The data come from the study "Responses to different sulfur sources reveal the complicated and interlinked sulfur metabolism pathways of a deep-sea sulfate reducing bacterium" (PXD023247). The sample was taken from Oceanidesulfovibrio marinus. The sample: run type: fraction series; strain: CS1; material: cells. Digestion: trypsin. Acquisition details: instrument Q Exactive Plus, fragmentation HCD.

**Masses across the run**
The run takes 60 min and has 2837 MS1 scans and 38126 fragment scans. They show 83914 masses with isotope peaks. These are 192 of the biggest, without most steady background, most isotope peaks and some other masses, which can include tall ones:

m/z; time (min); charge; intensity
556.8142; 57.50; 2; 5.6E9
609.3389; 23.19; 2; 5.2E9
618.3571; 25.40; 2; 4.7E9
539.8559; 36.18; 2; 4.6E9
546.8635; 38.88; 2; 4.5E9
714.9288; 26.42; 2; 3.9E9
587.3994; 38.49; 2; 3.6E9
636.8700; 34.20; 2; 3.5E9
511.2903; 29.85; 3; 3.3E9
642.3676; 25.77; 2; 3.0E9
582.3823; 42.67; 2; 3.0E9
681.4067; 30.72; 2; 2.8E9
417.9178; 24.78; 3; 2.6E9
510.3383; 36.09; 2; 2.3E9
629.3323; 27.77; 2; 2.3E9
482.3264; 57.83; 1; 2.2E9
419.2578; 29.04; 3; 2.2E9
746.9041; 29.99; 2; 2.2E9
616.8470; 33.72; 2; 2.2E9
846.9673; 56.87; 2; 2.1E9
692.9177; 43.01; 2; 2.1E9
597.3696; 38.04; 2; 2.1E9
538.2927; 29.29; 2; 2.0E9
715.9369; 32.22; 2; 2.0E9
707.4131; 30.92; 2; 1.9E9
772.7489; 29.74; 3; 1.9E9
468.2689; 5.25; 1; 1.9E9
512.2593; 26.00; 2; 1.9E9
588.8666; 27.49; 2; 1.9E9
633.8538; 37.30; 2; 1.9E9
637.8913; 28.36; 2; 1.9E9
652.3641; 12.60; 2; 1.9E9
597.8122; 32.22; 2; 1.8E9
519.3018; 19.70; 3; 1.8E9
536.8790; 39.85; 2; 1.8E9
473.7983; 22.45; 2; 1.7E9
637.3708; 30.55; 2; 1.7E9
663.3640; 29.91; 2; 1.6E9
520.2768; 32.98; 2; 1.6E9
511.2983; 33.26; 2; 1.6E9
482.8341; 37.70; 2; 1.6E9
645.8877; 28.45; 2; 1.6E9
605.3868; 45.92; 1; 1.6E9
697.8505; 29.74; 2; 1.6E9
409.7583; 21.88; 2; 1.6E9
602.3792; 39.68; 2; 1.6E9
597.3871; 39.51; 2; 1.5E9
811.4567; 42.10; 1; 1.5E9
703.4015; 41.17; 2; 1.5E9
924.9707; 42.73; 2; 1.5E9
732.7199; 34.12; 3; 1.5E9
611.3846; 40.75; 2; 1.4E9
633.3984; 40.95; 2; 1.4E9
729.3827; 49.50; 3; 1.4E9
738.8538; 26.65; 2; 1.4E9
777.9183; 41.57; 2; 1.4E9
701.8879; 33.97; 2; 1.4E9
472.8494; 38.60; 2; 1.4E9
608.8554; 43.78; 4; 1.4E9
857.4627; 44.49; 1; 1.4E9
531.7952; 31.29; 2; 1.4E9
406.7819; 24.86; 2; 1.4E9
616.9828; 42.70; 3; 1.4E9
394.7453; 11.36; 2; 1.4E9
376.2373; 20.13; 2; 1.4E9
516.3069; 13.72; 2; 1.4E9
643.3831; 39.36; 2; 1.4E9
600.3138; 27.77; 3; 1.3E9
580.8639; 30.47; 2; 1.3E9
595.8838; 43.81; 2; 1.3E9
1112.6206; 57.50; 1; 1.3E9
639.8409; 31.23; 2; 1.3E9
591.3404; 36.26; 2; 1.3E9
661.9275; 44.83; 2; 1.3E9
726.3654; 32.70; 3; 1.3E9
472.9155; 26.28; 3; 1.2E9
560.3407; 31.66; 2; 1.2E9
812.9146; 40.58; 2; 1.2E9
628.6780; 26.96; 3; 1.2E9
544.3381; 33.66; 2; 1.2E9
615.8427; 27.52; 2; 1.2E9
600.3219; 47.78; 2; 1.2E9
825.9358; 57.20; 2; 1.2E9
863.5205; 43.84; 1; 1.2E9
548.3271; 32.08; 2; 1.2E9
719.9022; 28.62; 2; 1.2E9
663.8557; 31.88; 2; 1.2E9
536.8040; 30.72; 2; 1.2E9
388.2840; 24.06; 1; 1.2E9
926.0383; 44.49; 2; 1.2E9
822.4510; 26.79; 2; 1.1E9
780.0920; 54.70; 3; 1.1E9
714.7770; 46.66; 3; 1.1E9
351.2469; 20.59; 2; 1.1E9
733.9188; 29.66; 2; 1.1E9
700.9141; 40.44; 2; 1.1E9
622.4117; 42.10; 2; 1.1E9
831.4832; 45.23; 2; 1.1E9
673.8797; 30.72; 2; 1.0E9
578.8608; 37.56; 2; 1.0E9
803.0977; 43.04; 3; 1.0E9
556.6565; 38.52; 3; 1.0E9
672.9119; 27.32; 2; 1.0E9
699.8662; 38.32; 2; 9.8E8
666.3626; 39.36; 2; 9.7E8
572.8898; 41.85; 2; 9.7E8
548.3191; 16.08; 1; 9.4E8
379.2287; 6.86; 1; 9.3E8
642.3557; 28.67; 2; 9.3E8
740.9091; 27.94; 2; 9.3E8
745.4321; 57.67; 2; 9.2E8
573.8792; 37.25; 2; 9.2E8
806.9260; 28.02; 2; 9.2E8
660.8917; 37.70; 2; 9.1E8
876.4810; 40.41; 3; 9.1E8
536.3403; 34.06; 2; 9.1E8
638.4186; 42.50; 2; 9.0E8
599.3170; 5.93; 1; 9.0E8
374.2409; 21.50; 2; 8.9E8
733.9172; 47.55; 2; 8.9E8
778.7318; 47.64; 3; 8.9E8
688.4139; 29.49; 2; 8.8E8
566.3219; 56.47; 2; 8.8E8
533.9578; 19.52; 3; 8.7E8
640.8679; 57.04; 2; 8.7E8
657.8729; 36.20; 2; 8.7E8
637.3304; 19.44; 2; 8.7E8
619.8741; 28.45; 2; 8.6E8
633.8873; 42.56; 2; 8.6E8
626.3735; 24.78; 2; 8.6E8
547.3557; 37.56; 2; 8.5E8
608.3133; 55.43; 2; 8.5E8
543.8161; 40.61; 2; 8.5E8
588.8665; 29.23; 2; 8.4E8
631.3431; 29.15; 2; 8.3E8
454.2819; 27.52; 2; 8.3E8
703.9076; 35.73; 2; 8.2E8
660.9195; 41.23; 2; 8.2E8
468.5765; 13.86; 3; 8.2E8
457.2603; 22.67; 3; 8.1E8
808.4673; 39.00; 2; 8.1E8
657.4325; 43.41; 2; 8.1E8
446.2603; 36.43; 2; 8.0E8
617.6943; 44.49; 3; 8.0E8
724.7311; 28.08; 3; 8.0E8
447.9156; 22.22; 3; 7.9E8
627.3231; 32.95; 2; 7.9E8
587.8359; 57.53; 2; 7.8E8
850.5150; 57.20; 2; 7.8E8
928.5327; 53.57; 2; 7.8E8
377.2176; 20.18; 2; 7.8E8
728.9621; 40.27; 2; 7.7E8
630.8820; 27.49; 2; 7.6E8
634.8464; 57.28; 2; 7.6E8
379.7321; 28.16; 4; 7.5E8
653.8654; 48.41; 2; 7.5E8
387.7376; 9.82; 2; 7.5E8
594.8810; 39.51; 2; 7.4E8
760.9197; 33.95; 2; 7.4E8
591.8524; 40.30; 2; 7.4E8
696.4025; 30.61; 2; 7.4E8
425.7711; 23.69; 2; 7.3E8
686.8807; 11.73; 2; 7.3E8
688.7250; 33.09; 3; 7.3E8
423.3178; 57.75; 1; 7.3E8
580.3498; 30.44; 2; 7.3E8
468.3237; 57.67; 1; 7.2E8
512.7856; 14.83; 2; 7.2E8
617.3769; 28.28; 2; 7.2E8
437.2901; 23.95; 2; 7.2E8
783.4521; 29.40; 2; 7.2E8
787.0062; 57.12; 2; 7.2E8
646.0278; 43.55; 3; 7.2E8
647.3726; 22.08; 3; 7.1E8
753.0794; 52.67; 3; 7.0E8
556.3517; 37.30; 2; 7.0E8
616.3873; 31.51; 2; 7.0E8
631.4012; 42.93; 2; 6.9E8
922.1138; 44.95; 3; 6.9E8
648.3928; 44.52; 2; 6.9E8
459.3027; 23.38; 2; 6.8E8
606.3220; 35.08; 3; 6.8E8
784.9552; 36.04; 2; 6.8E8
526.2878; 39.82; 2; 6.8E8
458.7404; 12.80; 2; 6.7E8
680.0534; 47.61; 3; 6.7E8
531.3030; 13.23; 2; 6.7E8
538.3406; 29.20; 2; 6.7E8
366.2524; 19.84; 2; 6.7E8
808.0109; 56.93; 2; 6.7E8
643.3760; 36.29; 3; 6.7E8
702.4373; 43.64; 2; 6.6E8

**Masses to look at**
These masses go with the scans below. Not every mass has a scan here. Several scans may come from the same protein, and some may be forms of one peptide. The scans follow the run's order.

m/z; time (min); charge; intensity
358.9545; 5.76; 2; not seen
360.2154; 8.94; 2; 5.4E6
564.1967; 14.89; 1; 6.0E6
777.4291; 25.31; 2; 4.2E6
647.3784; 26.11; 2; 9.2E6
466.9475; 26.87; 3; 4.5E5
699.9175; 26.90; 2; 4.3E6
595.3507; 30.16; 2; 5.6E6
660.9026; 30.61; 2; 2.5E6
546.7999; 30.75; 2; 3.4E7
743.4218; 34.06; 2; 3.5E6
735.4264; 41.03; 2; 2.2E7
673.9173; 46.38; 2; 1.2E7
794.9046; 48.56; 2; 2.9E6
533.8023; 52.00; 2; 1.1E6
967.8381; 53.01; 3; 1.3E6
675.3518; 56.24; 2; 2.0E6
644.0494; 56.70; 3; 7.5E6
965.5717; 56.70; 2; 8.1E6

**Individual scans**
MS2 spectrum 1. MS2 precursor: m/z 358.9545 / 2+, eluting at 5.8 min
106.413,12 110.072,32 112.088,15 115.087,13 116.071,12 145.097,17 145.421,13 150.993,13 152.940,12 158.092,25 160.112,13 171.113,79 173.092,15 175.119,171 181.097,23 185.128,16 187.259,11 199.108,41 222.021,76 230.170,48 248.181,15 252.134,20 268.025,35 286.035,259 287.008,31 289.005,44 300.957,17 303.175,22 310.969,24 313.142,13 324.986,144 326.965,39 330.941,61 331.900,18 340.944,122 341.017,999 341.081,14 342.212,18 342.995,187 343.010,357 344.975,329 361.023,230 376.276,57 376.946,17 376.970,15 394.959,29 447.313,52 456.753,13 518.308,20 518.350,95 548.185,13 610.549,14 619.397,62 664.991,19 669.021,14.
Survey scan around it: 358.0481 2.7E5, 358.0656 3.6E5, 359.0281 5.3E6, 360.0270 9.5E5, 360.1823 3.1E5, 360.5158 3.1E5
Identified fragments: none made
Interpretation: not identified

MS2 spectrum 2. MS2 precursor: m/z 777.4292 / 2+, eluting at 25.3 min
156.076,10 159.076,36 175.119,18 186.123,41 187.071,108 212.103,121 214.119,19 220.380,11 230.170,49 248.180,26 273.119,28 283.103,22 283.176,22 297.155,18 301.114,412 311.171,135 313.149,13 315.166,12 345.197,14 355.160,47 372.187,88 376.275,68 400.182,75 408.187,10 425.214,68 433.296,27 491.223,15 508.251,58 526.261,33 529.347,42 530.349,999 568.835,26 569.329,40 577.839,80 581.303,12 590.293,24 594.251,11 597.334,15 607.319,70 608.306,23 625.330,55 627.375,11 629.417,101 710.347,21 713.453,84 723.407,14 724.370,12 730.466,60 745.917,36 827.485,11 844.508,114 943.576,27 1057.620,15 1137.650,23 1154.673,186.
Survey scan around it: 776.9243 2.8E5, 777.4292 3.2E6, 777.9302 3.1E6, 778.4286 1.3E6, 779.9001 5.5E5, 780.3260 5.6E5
Identified fragments:
376.275 → y(1)
433.296 → y(2)
530.349 → y(3)
629.417 → y(4)
730.466 → y(5)
844.508 → y(6)
943.576 → y(7)
1057.620 → y(8)
1154.673 → y(9)
577.839 → y(9)++
627.375 → y(10)++
187.071 → b(2)
301.114 → b(3)
400.182 → b(4)
710.347 → b(7)
827.485 → y(6)-NH3
1137.650 → y(9)-NH3
568.835 → y(9)-H2O++
569.329 → y(9)-NH3++
283.103 → b(3)-H2O
594.251 → b(6)-NH3
159.076 → a(2)
273.119 → a(3)
372.187 → a(4)
186.123 → internal NV-CO
212.103 → internal PN
214.119 → internal NV
297.155 → internal VNT-H2O
311.171 → internal NVP
315.166 → internal VNT
425.214 → internal NVPN
526.261 → internal PNVNT
625.330 → internal PNVNTV
230.170 → intact tag
Interpretation: DANVPNVNTVPGK(tmt) (0.99)

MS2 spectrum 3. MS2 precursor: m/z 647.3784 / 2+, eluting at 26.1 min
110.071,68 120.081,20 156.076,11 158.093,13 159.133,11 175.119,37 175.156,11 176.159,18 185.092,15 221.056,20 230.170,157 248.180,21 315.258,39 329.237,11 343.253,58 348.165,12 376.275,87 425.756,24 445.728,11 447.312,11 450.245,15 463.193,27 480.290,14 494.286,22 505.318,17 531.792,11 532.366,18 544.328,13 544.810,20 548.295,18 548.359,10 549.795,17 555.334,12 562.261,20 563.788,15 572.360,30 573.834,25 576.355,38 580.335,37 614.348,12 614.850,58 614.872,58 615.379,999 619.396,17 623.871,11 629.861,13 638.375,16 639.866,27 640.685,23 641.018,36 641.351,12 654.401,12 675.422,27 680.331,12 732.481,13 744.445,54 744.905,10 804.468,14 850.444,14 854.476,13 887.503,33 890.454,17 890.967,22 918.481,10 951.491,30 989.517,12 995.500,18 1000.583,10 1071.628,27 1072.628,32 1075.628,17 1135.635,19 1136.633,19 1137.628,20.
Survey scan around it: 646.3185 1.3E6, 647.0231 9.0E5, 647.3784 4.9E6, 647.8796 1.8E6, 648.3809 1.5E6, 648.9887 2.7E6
Identified fragments:
376.275 → y(1)
505.318 → y(2)
576.355 → y(3)
675.422 → y(4)
804.468 → y(5)
951.491 → y(6)
343.253 → b(1)
918.481 → b(6)
887.503 → y(6)-CH4SO
555.334 → b(3)-CH4SO
654.401 → b(4)-CH4SO
854.476 → b(6)-CH4SO
315.258 → a(1)
615.379 → prec-CH4SO++
638.375 → prec-H2O++
230.170 → intact tag
Interpretation: (tmt)-LM(ox)EVAEK(tmt) (0.85)

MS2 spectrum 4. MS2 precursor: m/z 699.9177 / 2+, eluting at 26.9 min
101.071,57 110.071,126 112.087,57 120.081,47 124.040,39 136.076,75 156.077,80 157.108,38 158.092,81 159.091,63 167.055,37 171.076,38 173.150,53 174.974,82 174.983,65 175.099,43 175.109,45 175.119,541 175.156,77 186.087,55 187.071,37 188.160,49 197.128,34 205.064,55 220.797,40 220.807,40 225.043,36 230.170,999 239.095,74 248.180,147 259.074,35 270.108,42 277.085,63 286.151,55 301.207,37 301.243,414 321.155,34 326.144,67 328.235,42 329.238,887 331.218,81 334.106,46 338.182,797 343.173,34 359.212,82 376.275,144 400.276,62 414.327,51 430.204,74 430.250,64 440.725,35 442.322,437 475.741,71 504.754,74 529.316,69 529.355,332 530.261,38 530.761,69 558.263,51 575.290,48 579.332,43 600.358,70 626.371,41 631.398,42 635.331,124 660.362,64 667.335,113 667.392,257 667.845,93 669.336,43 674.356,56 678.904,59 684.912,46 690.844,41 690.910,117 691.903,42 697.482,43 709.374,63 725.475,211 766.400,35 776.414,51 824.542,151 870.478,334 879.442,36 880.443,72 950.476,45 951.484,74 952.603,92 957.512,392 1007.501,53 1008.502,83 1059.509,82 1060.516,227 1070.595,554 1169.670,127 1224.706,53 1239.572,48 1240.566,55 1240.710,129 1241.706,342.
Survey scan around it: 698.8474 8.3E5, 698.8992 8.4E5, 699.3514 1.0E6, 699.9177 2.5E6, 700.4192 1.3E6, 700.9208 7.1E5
Identified fragments:
175.119 → y(1)
575.290 → y(5)
674.356 → y(6)
870.478 → y(8)
957.512 → y(9)
1070.595 → y(10)
329.238 → b(1)
442.322 → b(2)
529.355 → b(3)
725.475 → b(5)
824.542 → b(6)
952.603 → b(7)
1224.706 → b(10)
157.108 → y(1)-H2O
158.092 → y(1)-NH3
286.151 → y(2)-NH3
343.173 → y(3)-NH3
430.204 → y(4)-NH3
558.263 → y(5)-NH3
301.243 → a(1)
414.327 → a(2)
697.482 → a(5)
690.910 → prec-H2O++
186.087 → internal GQ
197.128 → internal PV
101.071 → imm(Q)
112.087 → imm(R-NH3)
230.170 → intact tag
Interpretation: (tmt)-VISPVVQSGQR (0.99)

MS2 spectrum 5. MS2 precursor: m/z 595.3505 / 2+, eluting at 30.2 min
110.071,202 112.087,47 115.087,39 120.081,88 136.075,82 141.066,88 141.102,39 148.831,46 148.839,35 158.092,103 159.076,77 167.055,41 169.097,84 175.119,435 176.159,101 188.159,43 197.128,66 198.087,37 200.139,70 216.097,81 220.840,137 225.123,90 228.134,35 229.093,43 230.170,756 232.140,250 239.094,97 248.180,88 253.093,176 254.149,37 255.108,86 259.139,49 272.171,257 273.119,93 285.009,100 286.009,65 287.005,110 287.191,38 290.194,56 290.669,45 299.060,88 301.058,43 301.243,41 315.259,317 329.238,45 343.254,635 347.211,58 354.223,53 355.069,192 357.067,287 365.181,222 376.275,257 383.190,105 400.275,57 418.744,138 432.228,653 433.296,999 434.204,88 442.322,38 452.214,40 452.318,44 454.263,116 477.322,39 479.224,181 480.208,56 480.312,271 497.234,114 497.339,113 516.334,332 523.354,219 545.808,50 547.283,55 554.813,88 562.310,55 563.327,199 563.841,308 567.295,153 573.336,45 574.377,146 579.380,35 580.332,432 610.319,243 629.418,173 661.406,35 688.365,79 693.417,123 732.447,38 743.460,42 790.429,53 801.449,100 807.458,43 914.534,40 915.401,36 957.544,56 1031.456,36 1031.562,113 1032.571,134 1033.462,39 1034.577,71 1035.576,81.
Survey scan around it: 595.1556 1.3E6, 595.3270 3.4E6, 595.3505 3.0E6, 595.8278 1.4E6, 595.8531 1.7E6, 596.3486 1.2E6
Identified fragments:
175.119 → y(1)
790.429 → y(7)
287.191 → b(1)
400.275 → b(2)
688.365 → b(5)
801.449 → b(6)
914.534 → b(7)
158.092 → y(1)-NH3
259.139 → y(2)-NH3
112.087 → imm(R-NH3)
230.170 → intact tag
Interpretation: (tmt)-GLAC(cam)GIITR (0.70)

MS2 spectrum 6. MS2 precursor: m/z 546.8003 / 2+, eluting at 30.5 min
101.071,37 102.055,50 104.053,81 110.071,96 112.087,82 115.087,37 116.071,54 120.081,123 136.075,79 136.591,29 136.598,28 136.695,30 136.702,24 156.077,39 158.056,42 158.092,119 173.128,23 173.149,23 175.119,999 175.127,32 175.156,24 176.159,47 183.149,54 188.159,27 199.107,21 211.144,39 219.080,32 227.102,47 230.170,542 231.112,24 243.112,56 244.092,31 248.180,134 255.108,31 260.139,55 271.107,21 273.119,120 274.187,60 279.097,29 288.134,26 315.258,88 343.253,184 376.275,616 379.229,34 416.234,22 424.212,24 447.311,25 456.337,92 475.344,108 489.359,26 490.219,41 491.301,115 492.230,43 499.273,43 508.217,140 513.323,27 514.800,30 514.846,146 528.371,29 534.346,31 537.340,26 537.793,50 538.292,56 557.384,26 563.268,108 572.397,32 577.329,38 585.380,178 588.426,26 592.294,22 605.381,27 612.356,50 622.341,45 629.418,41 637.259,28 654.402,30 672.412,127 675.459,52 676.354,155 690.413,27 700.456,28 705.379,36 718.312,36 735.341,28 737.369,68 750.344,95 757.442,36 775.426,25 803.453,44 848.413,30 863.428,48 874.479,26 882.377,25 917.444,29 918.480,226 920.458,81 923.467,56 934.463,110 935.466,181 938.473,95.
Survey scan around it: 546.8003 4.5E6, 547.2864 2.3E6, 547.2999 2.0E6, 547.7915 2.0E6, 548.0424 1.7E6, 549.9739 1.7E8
Identified fragments:
175.119 → y(1)
508.217 → y(4)
637.259 → y(5)
750.344 → y(6)
343.253 → b(1)
456.337 → b(2)
585.380 → b(3)
672.412 → b(4)
803.453 → b(5)
918.480 → b(6)
158.092 → y(1)-NH3
273.119 → y(2)-NH3
654.402 → b(4)-H2O
315.258 → a(1)
557.384 → a(3)
537.793 → prec-H2O++
102.055 → imm(E)
104.053 → imm(M)
112.087 → imm(R-NH3)
230.170 → intact tag
538.292 → prec-H2O++ isotope
Interpretation: (tmt)-LLESMDR (0.99)

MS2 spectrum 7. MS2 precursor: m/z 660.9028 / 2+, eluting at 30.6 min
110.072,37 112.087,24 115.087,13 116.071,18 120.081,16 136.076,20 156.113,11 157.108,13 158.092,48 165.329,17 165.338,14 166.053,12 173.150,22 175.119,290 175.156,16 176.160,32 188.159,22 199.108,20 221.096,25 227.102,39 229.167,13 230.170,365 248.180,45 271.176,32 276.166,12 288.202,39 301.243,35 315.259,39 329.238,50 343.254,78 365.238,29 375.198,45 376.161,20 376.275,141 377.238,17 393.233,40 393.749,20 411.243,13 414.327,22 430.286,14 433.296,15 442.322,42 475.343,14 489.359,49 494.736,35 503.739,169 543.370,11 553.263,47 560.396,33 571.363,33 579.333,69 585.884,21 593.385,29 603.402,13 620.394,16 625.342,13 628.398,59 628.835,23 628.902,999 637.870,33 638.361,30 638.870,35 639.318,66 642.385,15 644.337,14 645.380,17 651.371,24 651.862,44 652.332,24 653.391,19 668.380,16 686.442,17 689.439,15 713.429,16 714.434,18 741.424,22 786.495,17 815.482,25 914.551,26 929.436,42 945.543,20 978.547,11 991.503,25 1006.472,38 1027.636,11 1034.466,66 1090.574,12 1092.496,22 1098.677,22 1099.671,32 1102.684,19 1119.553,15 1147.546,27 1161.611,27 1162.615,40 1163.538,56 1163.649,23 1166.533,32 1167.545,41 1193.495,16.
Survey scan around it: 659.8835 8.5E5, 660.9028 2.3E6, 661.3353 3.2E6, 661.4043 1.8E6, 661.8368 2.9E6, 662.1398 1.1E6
Identified fragments:
376.275 → y(1)
489.359 → y(2)
603.402 → y(3)
978.547 → y(6)
343.254 → b(1)
442.322 → b(2)
571.363 → b(3)
686.442 → y(4)-CH4SO
815.482 → y(5)-CH4SO
914.551 → y(6)-CH4SO
315.259 → a(1)
414.327 → a(2)
543.370 → a(3)
628.902 → prec-CH4SO++
230.170 → intact tag
Interpretation: (tmt)-LVEM(ox)NLK(tmt) (0.90)
Further peaks fit a co-eluting peptide: (tmt)-YC(cam)PPSEDDPEALK(tmt) (3+, m/z 660.33): b(2) 553.263, y(3) 560.396, y(4) 689.439, y(5) 786.495, b(8) 1193.495

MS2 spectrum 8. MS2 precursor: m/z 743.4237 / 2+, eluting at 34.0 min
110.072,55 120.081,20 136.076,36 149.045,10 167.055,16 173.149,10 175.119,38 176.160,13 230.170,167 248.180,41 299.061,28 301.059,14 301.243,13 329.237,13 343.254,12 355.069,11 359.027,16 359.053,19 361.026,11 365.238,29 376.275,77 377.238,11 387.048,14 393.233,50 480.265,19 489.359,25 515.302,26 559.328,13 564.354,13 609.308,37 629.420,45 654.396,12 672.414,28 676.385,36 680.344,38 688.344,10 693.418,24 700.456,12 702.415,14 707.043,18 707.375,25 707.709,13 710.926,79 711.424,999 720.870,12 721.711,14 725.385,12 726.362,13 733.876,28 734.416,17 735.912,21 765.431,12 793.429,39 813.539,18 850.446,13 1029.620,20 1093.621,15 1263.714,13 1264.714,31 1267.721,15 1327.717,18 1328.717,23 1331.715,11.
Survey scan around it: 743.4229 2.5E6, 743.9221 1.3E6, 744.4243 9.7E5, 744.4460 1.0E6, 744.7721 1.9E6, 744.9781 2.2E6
Identified fragments:
376.275 → y(1)
489.359 → y(2)
693.418 → y(4)
393.233 → b(1)
480.265 → b(2)
609.308 → b(3)
680.344 → b(4)
793.429 → b(5)
850.446 → b(6)
629.420 → y(4)-CH4SO
676.385 → y(4)-NH3
813.539 → y(6)-CH4SO
365.238 → a(1)
765.431 → a(5)
711.424 → prec-CH4SO++
734.416 → prec-H2O++
136.076 → imm(Y)
230.170 → intact tag
Interpretation: (tmt)-YSEAIGM(ox)LK(tmt) (0.99)

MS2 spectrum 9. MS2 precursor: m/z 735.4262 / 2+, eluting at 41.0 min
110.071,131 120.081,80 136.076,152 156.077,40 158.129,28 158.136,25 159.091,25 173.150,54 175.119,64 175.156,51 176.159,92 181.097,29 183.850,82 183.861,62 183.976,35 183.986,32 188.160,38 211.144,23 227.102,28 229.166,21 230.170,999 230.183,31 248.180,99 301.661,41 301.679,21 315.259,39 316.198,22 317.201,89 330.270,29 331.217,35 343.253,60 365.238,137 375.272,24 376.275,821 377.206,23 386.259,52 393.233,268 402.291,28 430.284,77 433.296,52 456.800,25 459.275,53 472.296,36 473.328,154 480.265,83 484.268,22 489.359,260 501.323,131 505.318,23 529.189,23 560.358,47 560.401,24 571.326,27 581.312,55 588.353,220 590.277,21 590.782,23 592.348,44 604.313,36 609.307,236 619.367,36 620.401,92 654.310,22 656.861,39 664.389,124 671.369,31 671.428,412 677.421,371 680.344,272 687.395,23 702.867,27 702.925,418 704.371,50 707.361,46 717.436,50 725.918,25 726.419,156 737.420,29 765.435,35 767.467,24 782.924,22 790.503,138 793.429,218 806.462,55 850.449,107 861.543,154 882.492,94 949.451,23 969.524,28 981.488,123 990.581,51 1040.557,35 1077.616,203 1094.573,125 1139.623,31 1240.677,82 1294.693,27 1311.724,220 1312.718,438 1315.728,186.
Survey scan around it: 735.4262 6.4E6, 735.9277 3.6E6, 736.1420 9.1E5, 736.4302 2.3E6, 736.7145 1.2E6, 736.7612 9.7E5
Against scan 8, the neutral mass is about 16.00 Da lighter. The peaks in common include scan 8's b(1), b(2), b(3), b(4), b(5), b(6), y(1) and y(2). Moved by the same mass: that scan's y(4) to 677.421.
Identified fragments:
376.275 → y(1)
489.359 → y(2)
620.401 → y(3)
677.421 → y(4)
790.503 → y(5)
861.543 → y(6)
990.581 → y(7)
1077.616 → y(8)
393.233 → b(1)
480.265 → b(2)
609.307 → b(3)
680.344 → b(4)
793.429 → b(5)
850.449 → b(6)
981.488 → b(7)
1094.573 → b(8)
365.238 → a(1)
581.312 → a(3)
765.435 → a(5)
726.419 → prec-H2O++
136.076 → imm(Y)
230.170 → intact tag
Interpretation: (tmt)-YSEAIGMLK(tmt) (0.99)

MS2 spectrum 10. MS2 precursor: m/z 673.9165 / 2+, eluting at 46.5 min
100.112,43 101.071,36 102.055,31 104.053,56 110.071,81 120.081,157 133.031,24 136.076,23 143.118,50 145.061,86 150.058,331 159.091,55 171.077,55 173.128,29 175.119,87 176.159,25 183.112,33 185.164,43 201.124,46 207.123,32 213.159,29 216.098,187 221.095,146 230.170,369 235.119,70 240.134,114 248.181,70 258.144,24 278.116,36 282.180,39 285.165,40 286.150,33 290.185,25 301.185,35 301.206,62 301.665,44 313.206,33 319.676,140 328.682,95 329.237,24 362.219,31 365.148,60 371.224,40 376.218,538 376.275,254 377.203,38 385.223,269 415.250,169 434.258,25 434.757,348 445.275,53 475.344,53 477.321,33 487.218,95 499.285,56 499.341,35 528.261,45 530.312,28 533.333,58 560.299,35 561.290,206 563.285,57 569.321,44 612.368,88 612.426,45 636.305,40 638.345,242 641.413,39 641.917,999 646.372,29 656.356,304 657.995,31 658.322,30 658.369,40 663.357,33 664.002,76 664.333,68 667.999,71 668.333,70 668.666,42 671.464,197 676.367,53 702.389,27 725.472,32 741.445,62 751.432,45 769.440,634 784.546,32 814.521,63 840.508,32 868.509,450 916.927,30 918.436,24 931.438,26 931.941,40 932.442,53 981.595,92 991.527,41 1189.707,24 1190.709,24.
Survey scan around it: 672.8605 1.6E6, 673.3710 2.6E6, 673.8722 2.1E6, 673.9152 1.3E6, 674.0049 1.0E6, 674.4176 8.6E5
Identified fragments:
376.275 → y(1)
475.344 → y(2)
671.464 → y(4)
784.546 → y(5)
377.203 → b(1)
563.285 → b(2)
676.367 → b(3)
499.285 → b(2)-CH4SO
612.368 → b(3)-CH4SO
641.917 → prec-CH4SO++
104.053 → imm(M)
159.091 → imm(W)
230.170 → intact tag
Interpretation: (tmt)-M(ox)WLPVVK(tmt) (0.90)

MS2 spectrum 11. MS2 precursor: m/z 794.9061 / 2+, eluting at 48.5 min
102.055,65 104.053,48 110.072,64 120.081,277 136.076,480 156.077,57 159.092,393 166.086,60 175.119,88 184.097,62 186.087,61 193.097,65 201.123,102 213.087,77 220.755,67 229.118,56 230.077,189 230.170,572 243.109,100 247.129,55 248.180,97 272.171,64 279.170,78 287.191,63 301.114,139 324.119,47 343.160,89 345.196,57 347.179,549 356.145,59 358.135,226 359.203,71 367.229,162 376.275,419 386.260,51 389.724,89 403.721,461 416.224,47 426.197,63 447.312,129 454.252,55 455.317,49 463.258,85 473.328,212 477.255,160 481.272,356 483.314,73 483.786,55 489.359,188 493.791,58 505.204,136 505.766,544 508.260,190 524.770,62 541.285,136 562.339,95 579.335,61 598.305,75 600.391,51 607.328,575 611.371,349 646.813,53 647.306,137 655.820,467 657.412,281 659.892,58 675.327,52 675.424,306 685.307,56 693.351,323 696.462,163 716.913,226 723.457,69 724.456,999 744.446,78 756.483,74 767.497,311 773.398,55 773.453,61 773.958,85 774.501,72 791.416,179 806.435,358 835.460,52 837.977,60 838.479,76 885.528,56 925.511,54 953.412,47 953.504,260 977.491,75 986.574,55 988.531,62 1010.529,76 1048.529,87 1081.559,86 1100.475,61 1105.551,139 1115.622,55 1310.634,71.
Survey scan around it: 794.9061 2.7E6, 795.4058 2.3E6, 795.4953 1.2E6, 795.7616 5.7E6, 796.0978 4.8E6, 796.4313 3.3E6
Identified fragments:
166.086 → y(1)
279.170 → y(2)
367.229 → b(1)
481.272 → b(2)
693.351 → b(4)
806.435 → b(5)
953.504 → b(6)
477.255 → b(6)++
1010.529 → b(7)
505.766 → b(7)++
1081.559 → b(8)
541.285 → b(8)++
598.305 → b(9)++
1310.634 → b(10)
655.820 → b(10)++
463.258 → b(2)-H2O
646.813 → b(10)-H2O++
647.306 → b(10)-NH3++
925.511 → a(6)
243.109 → internal GAN
301.114 → internal AND
343.160 → internal NDL
358.135 → internal GAND
110.072 → imm(H)
120.081 → imm(F)
230.170 → intact tag
Interpretation: (tmt)-HNPDLFGANDLF (0.99)

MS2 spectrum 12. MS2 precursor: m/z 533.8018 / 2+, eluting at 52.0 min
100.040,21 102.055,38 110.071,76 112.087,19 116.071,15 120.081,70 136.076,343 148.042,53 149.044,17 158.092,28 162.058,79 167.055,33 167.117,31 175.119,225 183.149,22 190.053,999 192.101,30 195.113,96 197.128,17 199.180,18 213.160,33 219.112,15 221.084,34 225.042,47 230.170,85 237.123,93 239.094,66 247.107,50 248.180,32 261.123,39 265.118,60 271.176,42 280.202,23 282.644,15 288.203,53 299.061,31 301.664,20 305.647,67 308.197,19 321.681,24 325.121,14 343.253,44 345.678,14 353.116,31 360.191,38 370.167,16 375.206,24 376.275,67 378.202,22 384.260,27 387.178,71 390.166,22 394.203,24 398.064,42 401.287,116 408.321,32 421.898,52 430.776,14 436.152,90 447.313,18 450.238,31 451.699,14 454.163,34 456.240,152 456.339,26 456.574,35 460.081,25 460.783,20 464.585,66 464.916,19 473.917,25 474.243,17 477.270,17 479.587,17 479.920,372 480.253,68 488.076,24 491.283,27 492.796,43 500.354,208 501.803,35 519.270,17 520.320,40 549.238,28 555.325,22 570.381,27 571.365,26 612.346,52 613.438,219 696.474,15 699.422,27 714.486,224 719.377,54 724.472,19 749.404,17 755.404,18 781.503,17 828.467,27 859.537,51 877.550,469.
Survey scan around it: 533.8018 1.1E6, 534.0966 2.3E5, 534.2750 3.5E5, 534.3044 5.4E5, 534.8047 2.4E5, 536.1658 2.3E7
Identified fragments:
175.119 → y(1)
288.203 → y(2)
401.287 → y(3)
500.354 → y(4)
613.438 → y(5)
714.486 → y(6)
877.550 → y(7)
190.053 → b(1)
353.116 → b(2)
454.163 → b(3)
158.092 → y(1)-NH3
271.176 → y(2)-NH3
384.260 → y(3)-NH3
696.474 → y(6)-H2O
859.537 → y(7)-H2O
390.166 → b(3)-CH4SO
436.152 → b(3)-H2O
549.238 → b(4)-H2O
162.058 → a(1)
325.121 → a(2)
501.803 → prec-CH4SO++
213.160 → internal LV
237.123 → internal YT-CO
247.107 → internal YT-H2O
265.118 → internal YT
360.191 → internal YTL-H2O
378.202 → internal YTL
477.270 → internal YTLV
112.087 → imm(R-NH3)
136.076 → imm(Y)
Interpretation: (ac)-M(ox)YTLVLLR (0.99)

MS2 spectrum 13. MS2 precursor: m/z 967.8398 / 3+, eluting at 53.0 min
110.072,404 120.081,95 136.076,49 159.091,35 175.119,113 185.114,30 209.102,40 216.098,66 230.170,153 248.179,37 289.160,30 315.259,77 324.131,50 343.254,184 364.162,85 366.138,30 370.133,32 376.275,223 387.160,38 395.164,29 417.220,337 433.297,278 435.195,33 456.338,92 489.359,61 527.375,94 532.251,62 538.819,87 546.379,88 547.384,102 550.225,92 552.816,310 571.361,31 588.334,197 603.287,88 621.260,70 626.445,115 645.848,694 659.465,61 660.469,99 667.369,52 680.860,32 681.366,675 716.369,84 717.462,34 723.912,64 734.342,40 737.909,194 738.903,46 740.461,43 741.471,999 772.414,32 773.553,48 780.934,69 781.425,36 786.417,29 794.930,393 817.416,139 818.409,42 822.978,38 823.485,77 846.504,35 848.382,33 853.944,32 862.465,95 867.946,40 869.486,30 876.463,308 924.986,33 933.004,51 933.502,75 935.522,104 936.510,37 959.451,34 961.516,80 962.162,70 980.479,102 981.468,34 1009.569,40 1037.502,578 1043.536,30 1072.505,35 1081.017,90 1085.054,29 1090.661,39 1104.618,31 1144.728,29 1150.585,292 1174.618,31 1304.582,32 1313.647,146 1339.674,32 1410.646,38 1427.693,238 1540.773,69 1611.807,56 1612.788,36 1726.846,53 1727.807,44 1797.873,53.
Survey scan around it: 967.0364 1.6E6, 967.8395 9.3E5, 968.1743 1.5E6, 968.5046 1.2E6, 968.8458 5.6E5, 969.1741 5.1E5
Identified fragments:
175.119 → y(1)
289.160 → y(2)
417.220 → y(3)
532.251 → y(4)
603.287 → y(5)
716.369 → y(6)
817.416 → y(7)
980.479 → y(8)
1037.502 → y(9)
1150.585 → y(10)
1313.647 → y(11)
1427.693 → y(12)
1540.773 → y(13)
1611.807 → y(14)
1726.846 → y(15)
1797.873 → y(16)
1081.017 → y(19)++
343.254 → b(1)
456.338 → b(2)
527.375 → b(3)
626.445 → b(4)
741.471 → b(5)
1104.618 → b(8)
552.816 → b(8)++
588.334 → b(9)++
645.848 → b(10)++
681.366 → b(11)++
737.909 → b(12)++
794.930 → b(13)++
876.463 → b(14)++
933.004 → b(15)++
961.516 → b(16)++
959.451 → y(17)-NH3++
1072.505 → y(19)-NH3++
786.417 → b(13)-NH3++
867.946 → b(14)-NH3++
1085.054 → b(18)-NH3++
315.259 → a(1)
962.162 → prec-NH3+++
209.102 → internal HA
324.131 → internal HAD
364.162 → internal PEH
395.164 → internal HADA
550.225 → internal PEHAD
621.260 → internal PEHADA
110.072 → imm(H)
136.076 → imm(Y)
230.170 → intact tag
933.502 → b(15)++ isotope
Interpretation: (tmt)-IIAVDPEHADALNYIGYTLADQNR (0.99)

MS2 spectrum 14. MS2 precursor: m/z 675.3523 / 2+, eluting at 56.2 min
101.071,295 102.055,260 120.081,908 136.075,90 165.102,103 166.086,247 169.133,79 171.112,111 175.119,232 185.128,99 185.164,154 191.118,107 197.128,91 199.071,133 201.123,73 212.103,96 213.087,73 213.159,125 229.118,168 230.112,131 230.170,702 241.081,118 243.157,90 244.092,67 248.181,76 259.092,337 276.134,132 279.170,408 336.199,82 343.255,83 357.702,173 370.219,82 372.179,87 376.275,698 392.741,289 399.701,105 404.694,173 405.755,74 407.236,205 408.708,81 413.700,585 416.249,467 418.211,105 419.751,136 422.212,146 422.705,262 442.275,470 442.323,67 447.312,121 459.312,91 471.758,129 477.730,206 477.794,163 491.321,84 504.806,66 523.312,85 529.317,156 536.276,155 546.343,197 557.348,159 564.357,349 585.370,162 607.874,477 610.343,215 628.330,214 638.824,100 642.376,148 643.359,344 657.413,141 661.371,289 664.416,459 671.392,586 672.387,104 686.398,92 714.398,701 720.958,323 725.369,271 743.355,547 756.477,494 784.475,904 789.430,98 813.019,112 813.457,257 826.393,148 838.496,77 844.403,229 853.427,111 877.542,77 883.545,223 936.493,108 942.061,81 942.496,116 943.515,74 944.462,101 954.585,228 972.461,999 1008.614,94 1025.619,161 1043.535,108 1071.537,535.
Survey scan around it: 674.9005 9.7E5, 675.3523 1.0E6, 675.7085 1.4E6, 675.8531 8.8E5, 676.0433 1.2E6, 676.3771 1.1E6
Identified fragments:
166.086 → y(1)
279.170 → y(2)
416.249 → b(1)
628.330 → b(3)
743.355 → b(4)
844.403 → b(5)
972.461 → b(6)
1071.537 → b(7)
826.393 → b(5)-H2O
944.462 → a(6)
1043.535 → a(7)
101.071 → imm(Q)
120.081 → imm(F)
230.170 → intact tag
Interpretation: (tmt)-WPDDTQVLF (0.99)

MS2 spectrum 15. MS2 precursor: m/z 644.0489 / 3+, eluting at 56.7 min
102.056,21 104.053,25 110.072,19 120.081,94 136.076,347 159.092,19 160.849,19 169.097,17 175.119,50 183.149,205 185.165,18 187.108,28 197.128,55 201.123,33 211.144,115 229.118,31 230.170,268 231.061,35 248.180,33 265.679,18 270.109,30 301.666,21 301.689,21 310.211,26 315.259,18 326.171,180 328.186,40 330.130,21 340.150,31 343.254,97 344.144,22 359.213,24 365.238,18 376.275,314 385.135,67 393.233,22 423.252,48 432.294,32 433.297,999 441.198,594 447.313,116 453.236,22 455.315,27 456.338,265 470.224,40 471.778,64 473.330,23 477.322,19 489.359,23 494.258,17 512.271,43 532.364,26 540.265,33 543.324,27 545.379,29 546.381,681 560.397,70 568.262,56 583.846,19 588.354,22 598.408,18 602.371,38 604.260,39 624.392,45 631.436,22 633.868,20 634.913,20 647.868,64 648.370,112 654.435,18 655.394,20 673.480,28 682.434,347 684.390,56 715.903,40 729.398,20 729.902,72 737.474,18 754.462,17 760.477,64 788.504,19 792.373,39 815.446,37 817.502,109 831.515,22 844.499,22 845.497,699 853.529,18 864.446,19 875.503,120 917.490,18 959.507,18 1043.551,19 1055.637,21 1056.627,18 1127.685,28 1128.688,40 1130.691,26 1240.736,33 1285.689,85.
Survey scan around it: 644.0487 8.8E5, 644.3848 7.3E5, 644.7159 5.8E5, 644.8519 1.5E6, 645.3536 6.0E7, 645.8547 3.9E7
Identified fragments:
376.275 → y(1)
433.297 → y(2)
546.381 → y(3)
760.477 → y(5)
875.503 → y(6)
543.324 → y(8)++
343.254 → b(1)
456.338 → b(2)
682.434 → b(4)
845.497 → b(5)
1055.637 → b(7)
1285.689 → b(9)
315.259 → a(1)
654.435 → a(4)
817.502 → a(5)
183.149 → internal LP-CO
201.123 → internal ID-CO
211.144 → internal LP
229.118 → internal ID
231.061 → internal DD
326.171 → internal PID
328.186 → internal DVL
330.130 → internal DDV
344.144 → internal IDD
441.198 → internal PIDD
540.265 → internal PIDDV
102.056 → imm(E)
136.076 → imm(Y)
230.170 → intact tag
Interpretation: (tmt)-ILPEYPIDDVLGK(tmt) (0.99)

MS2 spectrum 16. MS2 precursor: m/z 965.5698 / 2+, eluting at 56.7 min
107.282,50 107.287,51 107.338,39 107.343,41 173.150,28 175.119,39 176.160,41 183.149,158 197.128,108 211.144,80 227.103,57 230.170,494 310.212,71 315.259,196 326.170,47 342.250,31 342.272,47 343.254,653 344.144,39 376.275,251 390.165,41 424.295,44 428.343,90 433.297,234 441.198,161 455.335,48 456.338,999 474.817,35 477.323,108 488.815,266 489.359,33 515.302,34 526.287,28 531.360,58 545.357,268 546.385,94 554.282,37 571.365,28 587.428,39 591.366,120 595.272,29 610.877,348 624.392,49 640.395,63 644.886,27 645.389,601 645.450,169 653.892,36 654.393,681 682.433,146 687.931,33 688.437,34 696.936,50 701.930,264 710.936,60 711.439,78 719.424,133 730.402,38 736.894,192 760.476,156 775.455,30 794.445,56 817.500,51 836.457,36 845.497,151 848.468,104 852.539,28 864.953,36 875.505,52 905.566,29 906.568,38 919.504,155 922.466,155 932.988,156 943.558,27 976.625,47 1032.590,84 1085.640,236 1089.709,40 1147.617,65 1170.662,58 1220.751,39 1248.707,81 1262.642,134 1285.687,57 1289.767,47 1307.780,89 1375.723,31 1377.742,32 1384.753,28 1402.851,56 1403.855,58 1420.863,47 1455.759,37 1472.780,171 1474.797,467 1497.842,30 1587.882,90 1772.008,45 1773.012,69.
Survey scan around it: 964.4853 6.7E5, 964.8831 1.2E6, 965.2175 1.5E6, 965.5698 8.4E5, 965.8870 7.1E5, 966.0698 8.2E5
The same neutral mass as scan 15, at another charge and at about the same time. Shared peaks include scan 15's b(4), b(5), b(9), y(1), y(2), y(3), y(5) and y(6).
Identified fragments:
376.275 → y(1)
433.297 → y(2)
546.385 → y(3)
645.450 → y(4)
760.476 → y(5)
875.505 → y(6)
1085.640 → y(8)
1248.707 → y(9)
1377.742 → y(10)
1474.797 → y(11)
1587.882 → y(12)
794.445 → y(12)++
343.254 → b(1)
456.338 → b(2)
682.433 → b(4)
845.497 → b(5)
1170.662 → b(8)
1285.687 → b(9)
1384.753 → b(10)
1497.842 → b(11)
315.259 → a(1)
428.343 → a(2)
817.500 → a(5)
326.170 → internal PID
344.144 → internal IDD
390.165 → internal PEY
441.198 → internal PIDD
230.170 → intact tag
Interpretation: (tmt)-ILPEYPIDDVLGK(tmt) (0.99)

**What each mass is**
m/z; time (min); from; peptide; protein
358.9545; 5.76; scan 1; unlabelled; -
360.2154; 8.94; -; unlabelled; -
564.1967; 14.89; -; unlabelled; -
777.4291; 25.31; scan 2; DANVPNVNTVPGK(tmt); M20 family metallo-hydrolase (A0ABX6NDB2)
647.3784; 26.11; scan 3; (tmt)-LM(ox)EVAEK(tmt); M20 family metallo-hydrolase (A0ABX6NDB2)
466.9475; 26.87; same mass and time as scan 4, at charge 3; (tmt)-VISPVVQSGQR; gpmA
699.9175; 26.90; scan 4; (tmt)-VISPVVQSGQR; gpmA
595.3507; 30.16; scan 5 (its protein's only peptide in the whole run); (tmt)-GLAC(cam)GIITR (uncertain); phosphoglycolate phosphatase (A0ABX6ND32), if the peptide is right (rests on one peptide)
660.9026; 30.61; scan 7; (tmt)-LVEM(ox)NLK(tmt); Tetratricopeptide repeat protein (A0ABX6NCG9)
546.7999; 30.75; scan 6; (tmt)-LLESMDR; Tetratricopeptide repeat protein (A0ABX6NCG9)
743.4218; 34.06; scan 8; (tmt)-YSEAIGM(ox)LK(tmt); Tetratricopeptide repeat protein (A0ABX6NCG9)
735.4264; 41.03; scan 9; (tmt)-YSEAIGMLK(tmt); Tetratricopeptide repeat protein (A0ABX6NCG9)
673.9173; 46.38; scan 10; (tmt)-M(ox)WLPVVK(tmt); gpmA
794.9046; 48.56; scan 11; (tmt)-HNPDLFGANDLF; M20 family metallo-hydrolase (A0ABX6NDB2)
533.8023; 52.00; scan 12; (ac)-M(ox)YTLVLLR; gpmA
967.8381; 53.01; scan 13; (tmt)-IIAVDPEHADALNYIGYTLADQNR; Tetratricopeptide repeat protein (A0ABX6NCG9)
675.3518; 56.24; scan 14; (tmt)-WPDDTQVLF; Tetratricopeptide repeat protein (A0ABX6NCG9)
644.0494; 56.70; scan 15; (tmt)-ILPEYPIDDVLGK(tmt); M20 family metallo-hydrolase (A0ABX6NDB2)
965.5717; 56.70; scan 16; (tmt)-ILPEYPIDDVLGK(tmt); M20 family metallo-hydrolase (A0ABX6NDB2)

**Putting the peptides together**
- Scans 2, 3, 11, 15 and 16: 4 peptides of M20 family metallo-hydrolase (E8L03_03515, A0ABX6NDB2). These scans cover residues 180-191, 203-209, 272-284 and 293-305 of its 416 residues.
- Scans 4, 10 and 12: 3 peptides of 2,3-bisphosphoglycerate-dependent phosphoglycerate mutase (gpmA, A0A6P1Z9N9). These scans cover residues 1-8, 75-81 and 166-176 of its 247 residues.
- Scans 6, 7, 8, 9, 13 and 14: 5 peptides of Tetratricopeptide repeat protein (E8L03_04855, A0ABX6NCG9). These scans cover residues 201-209, 259-265, 395-401, 416-424 and 446-469 of its 569 residues.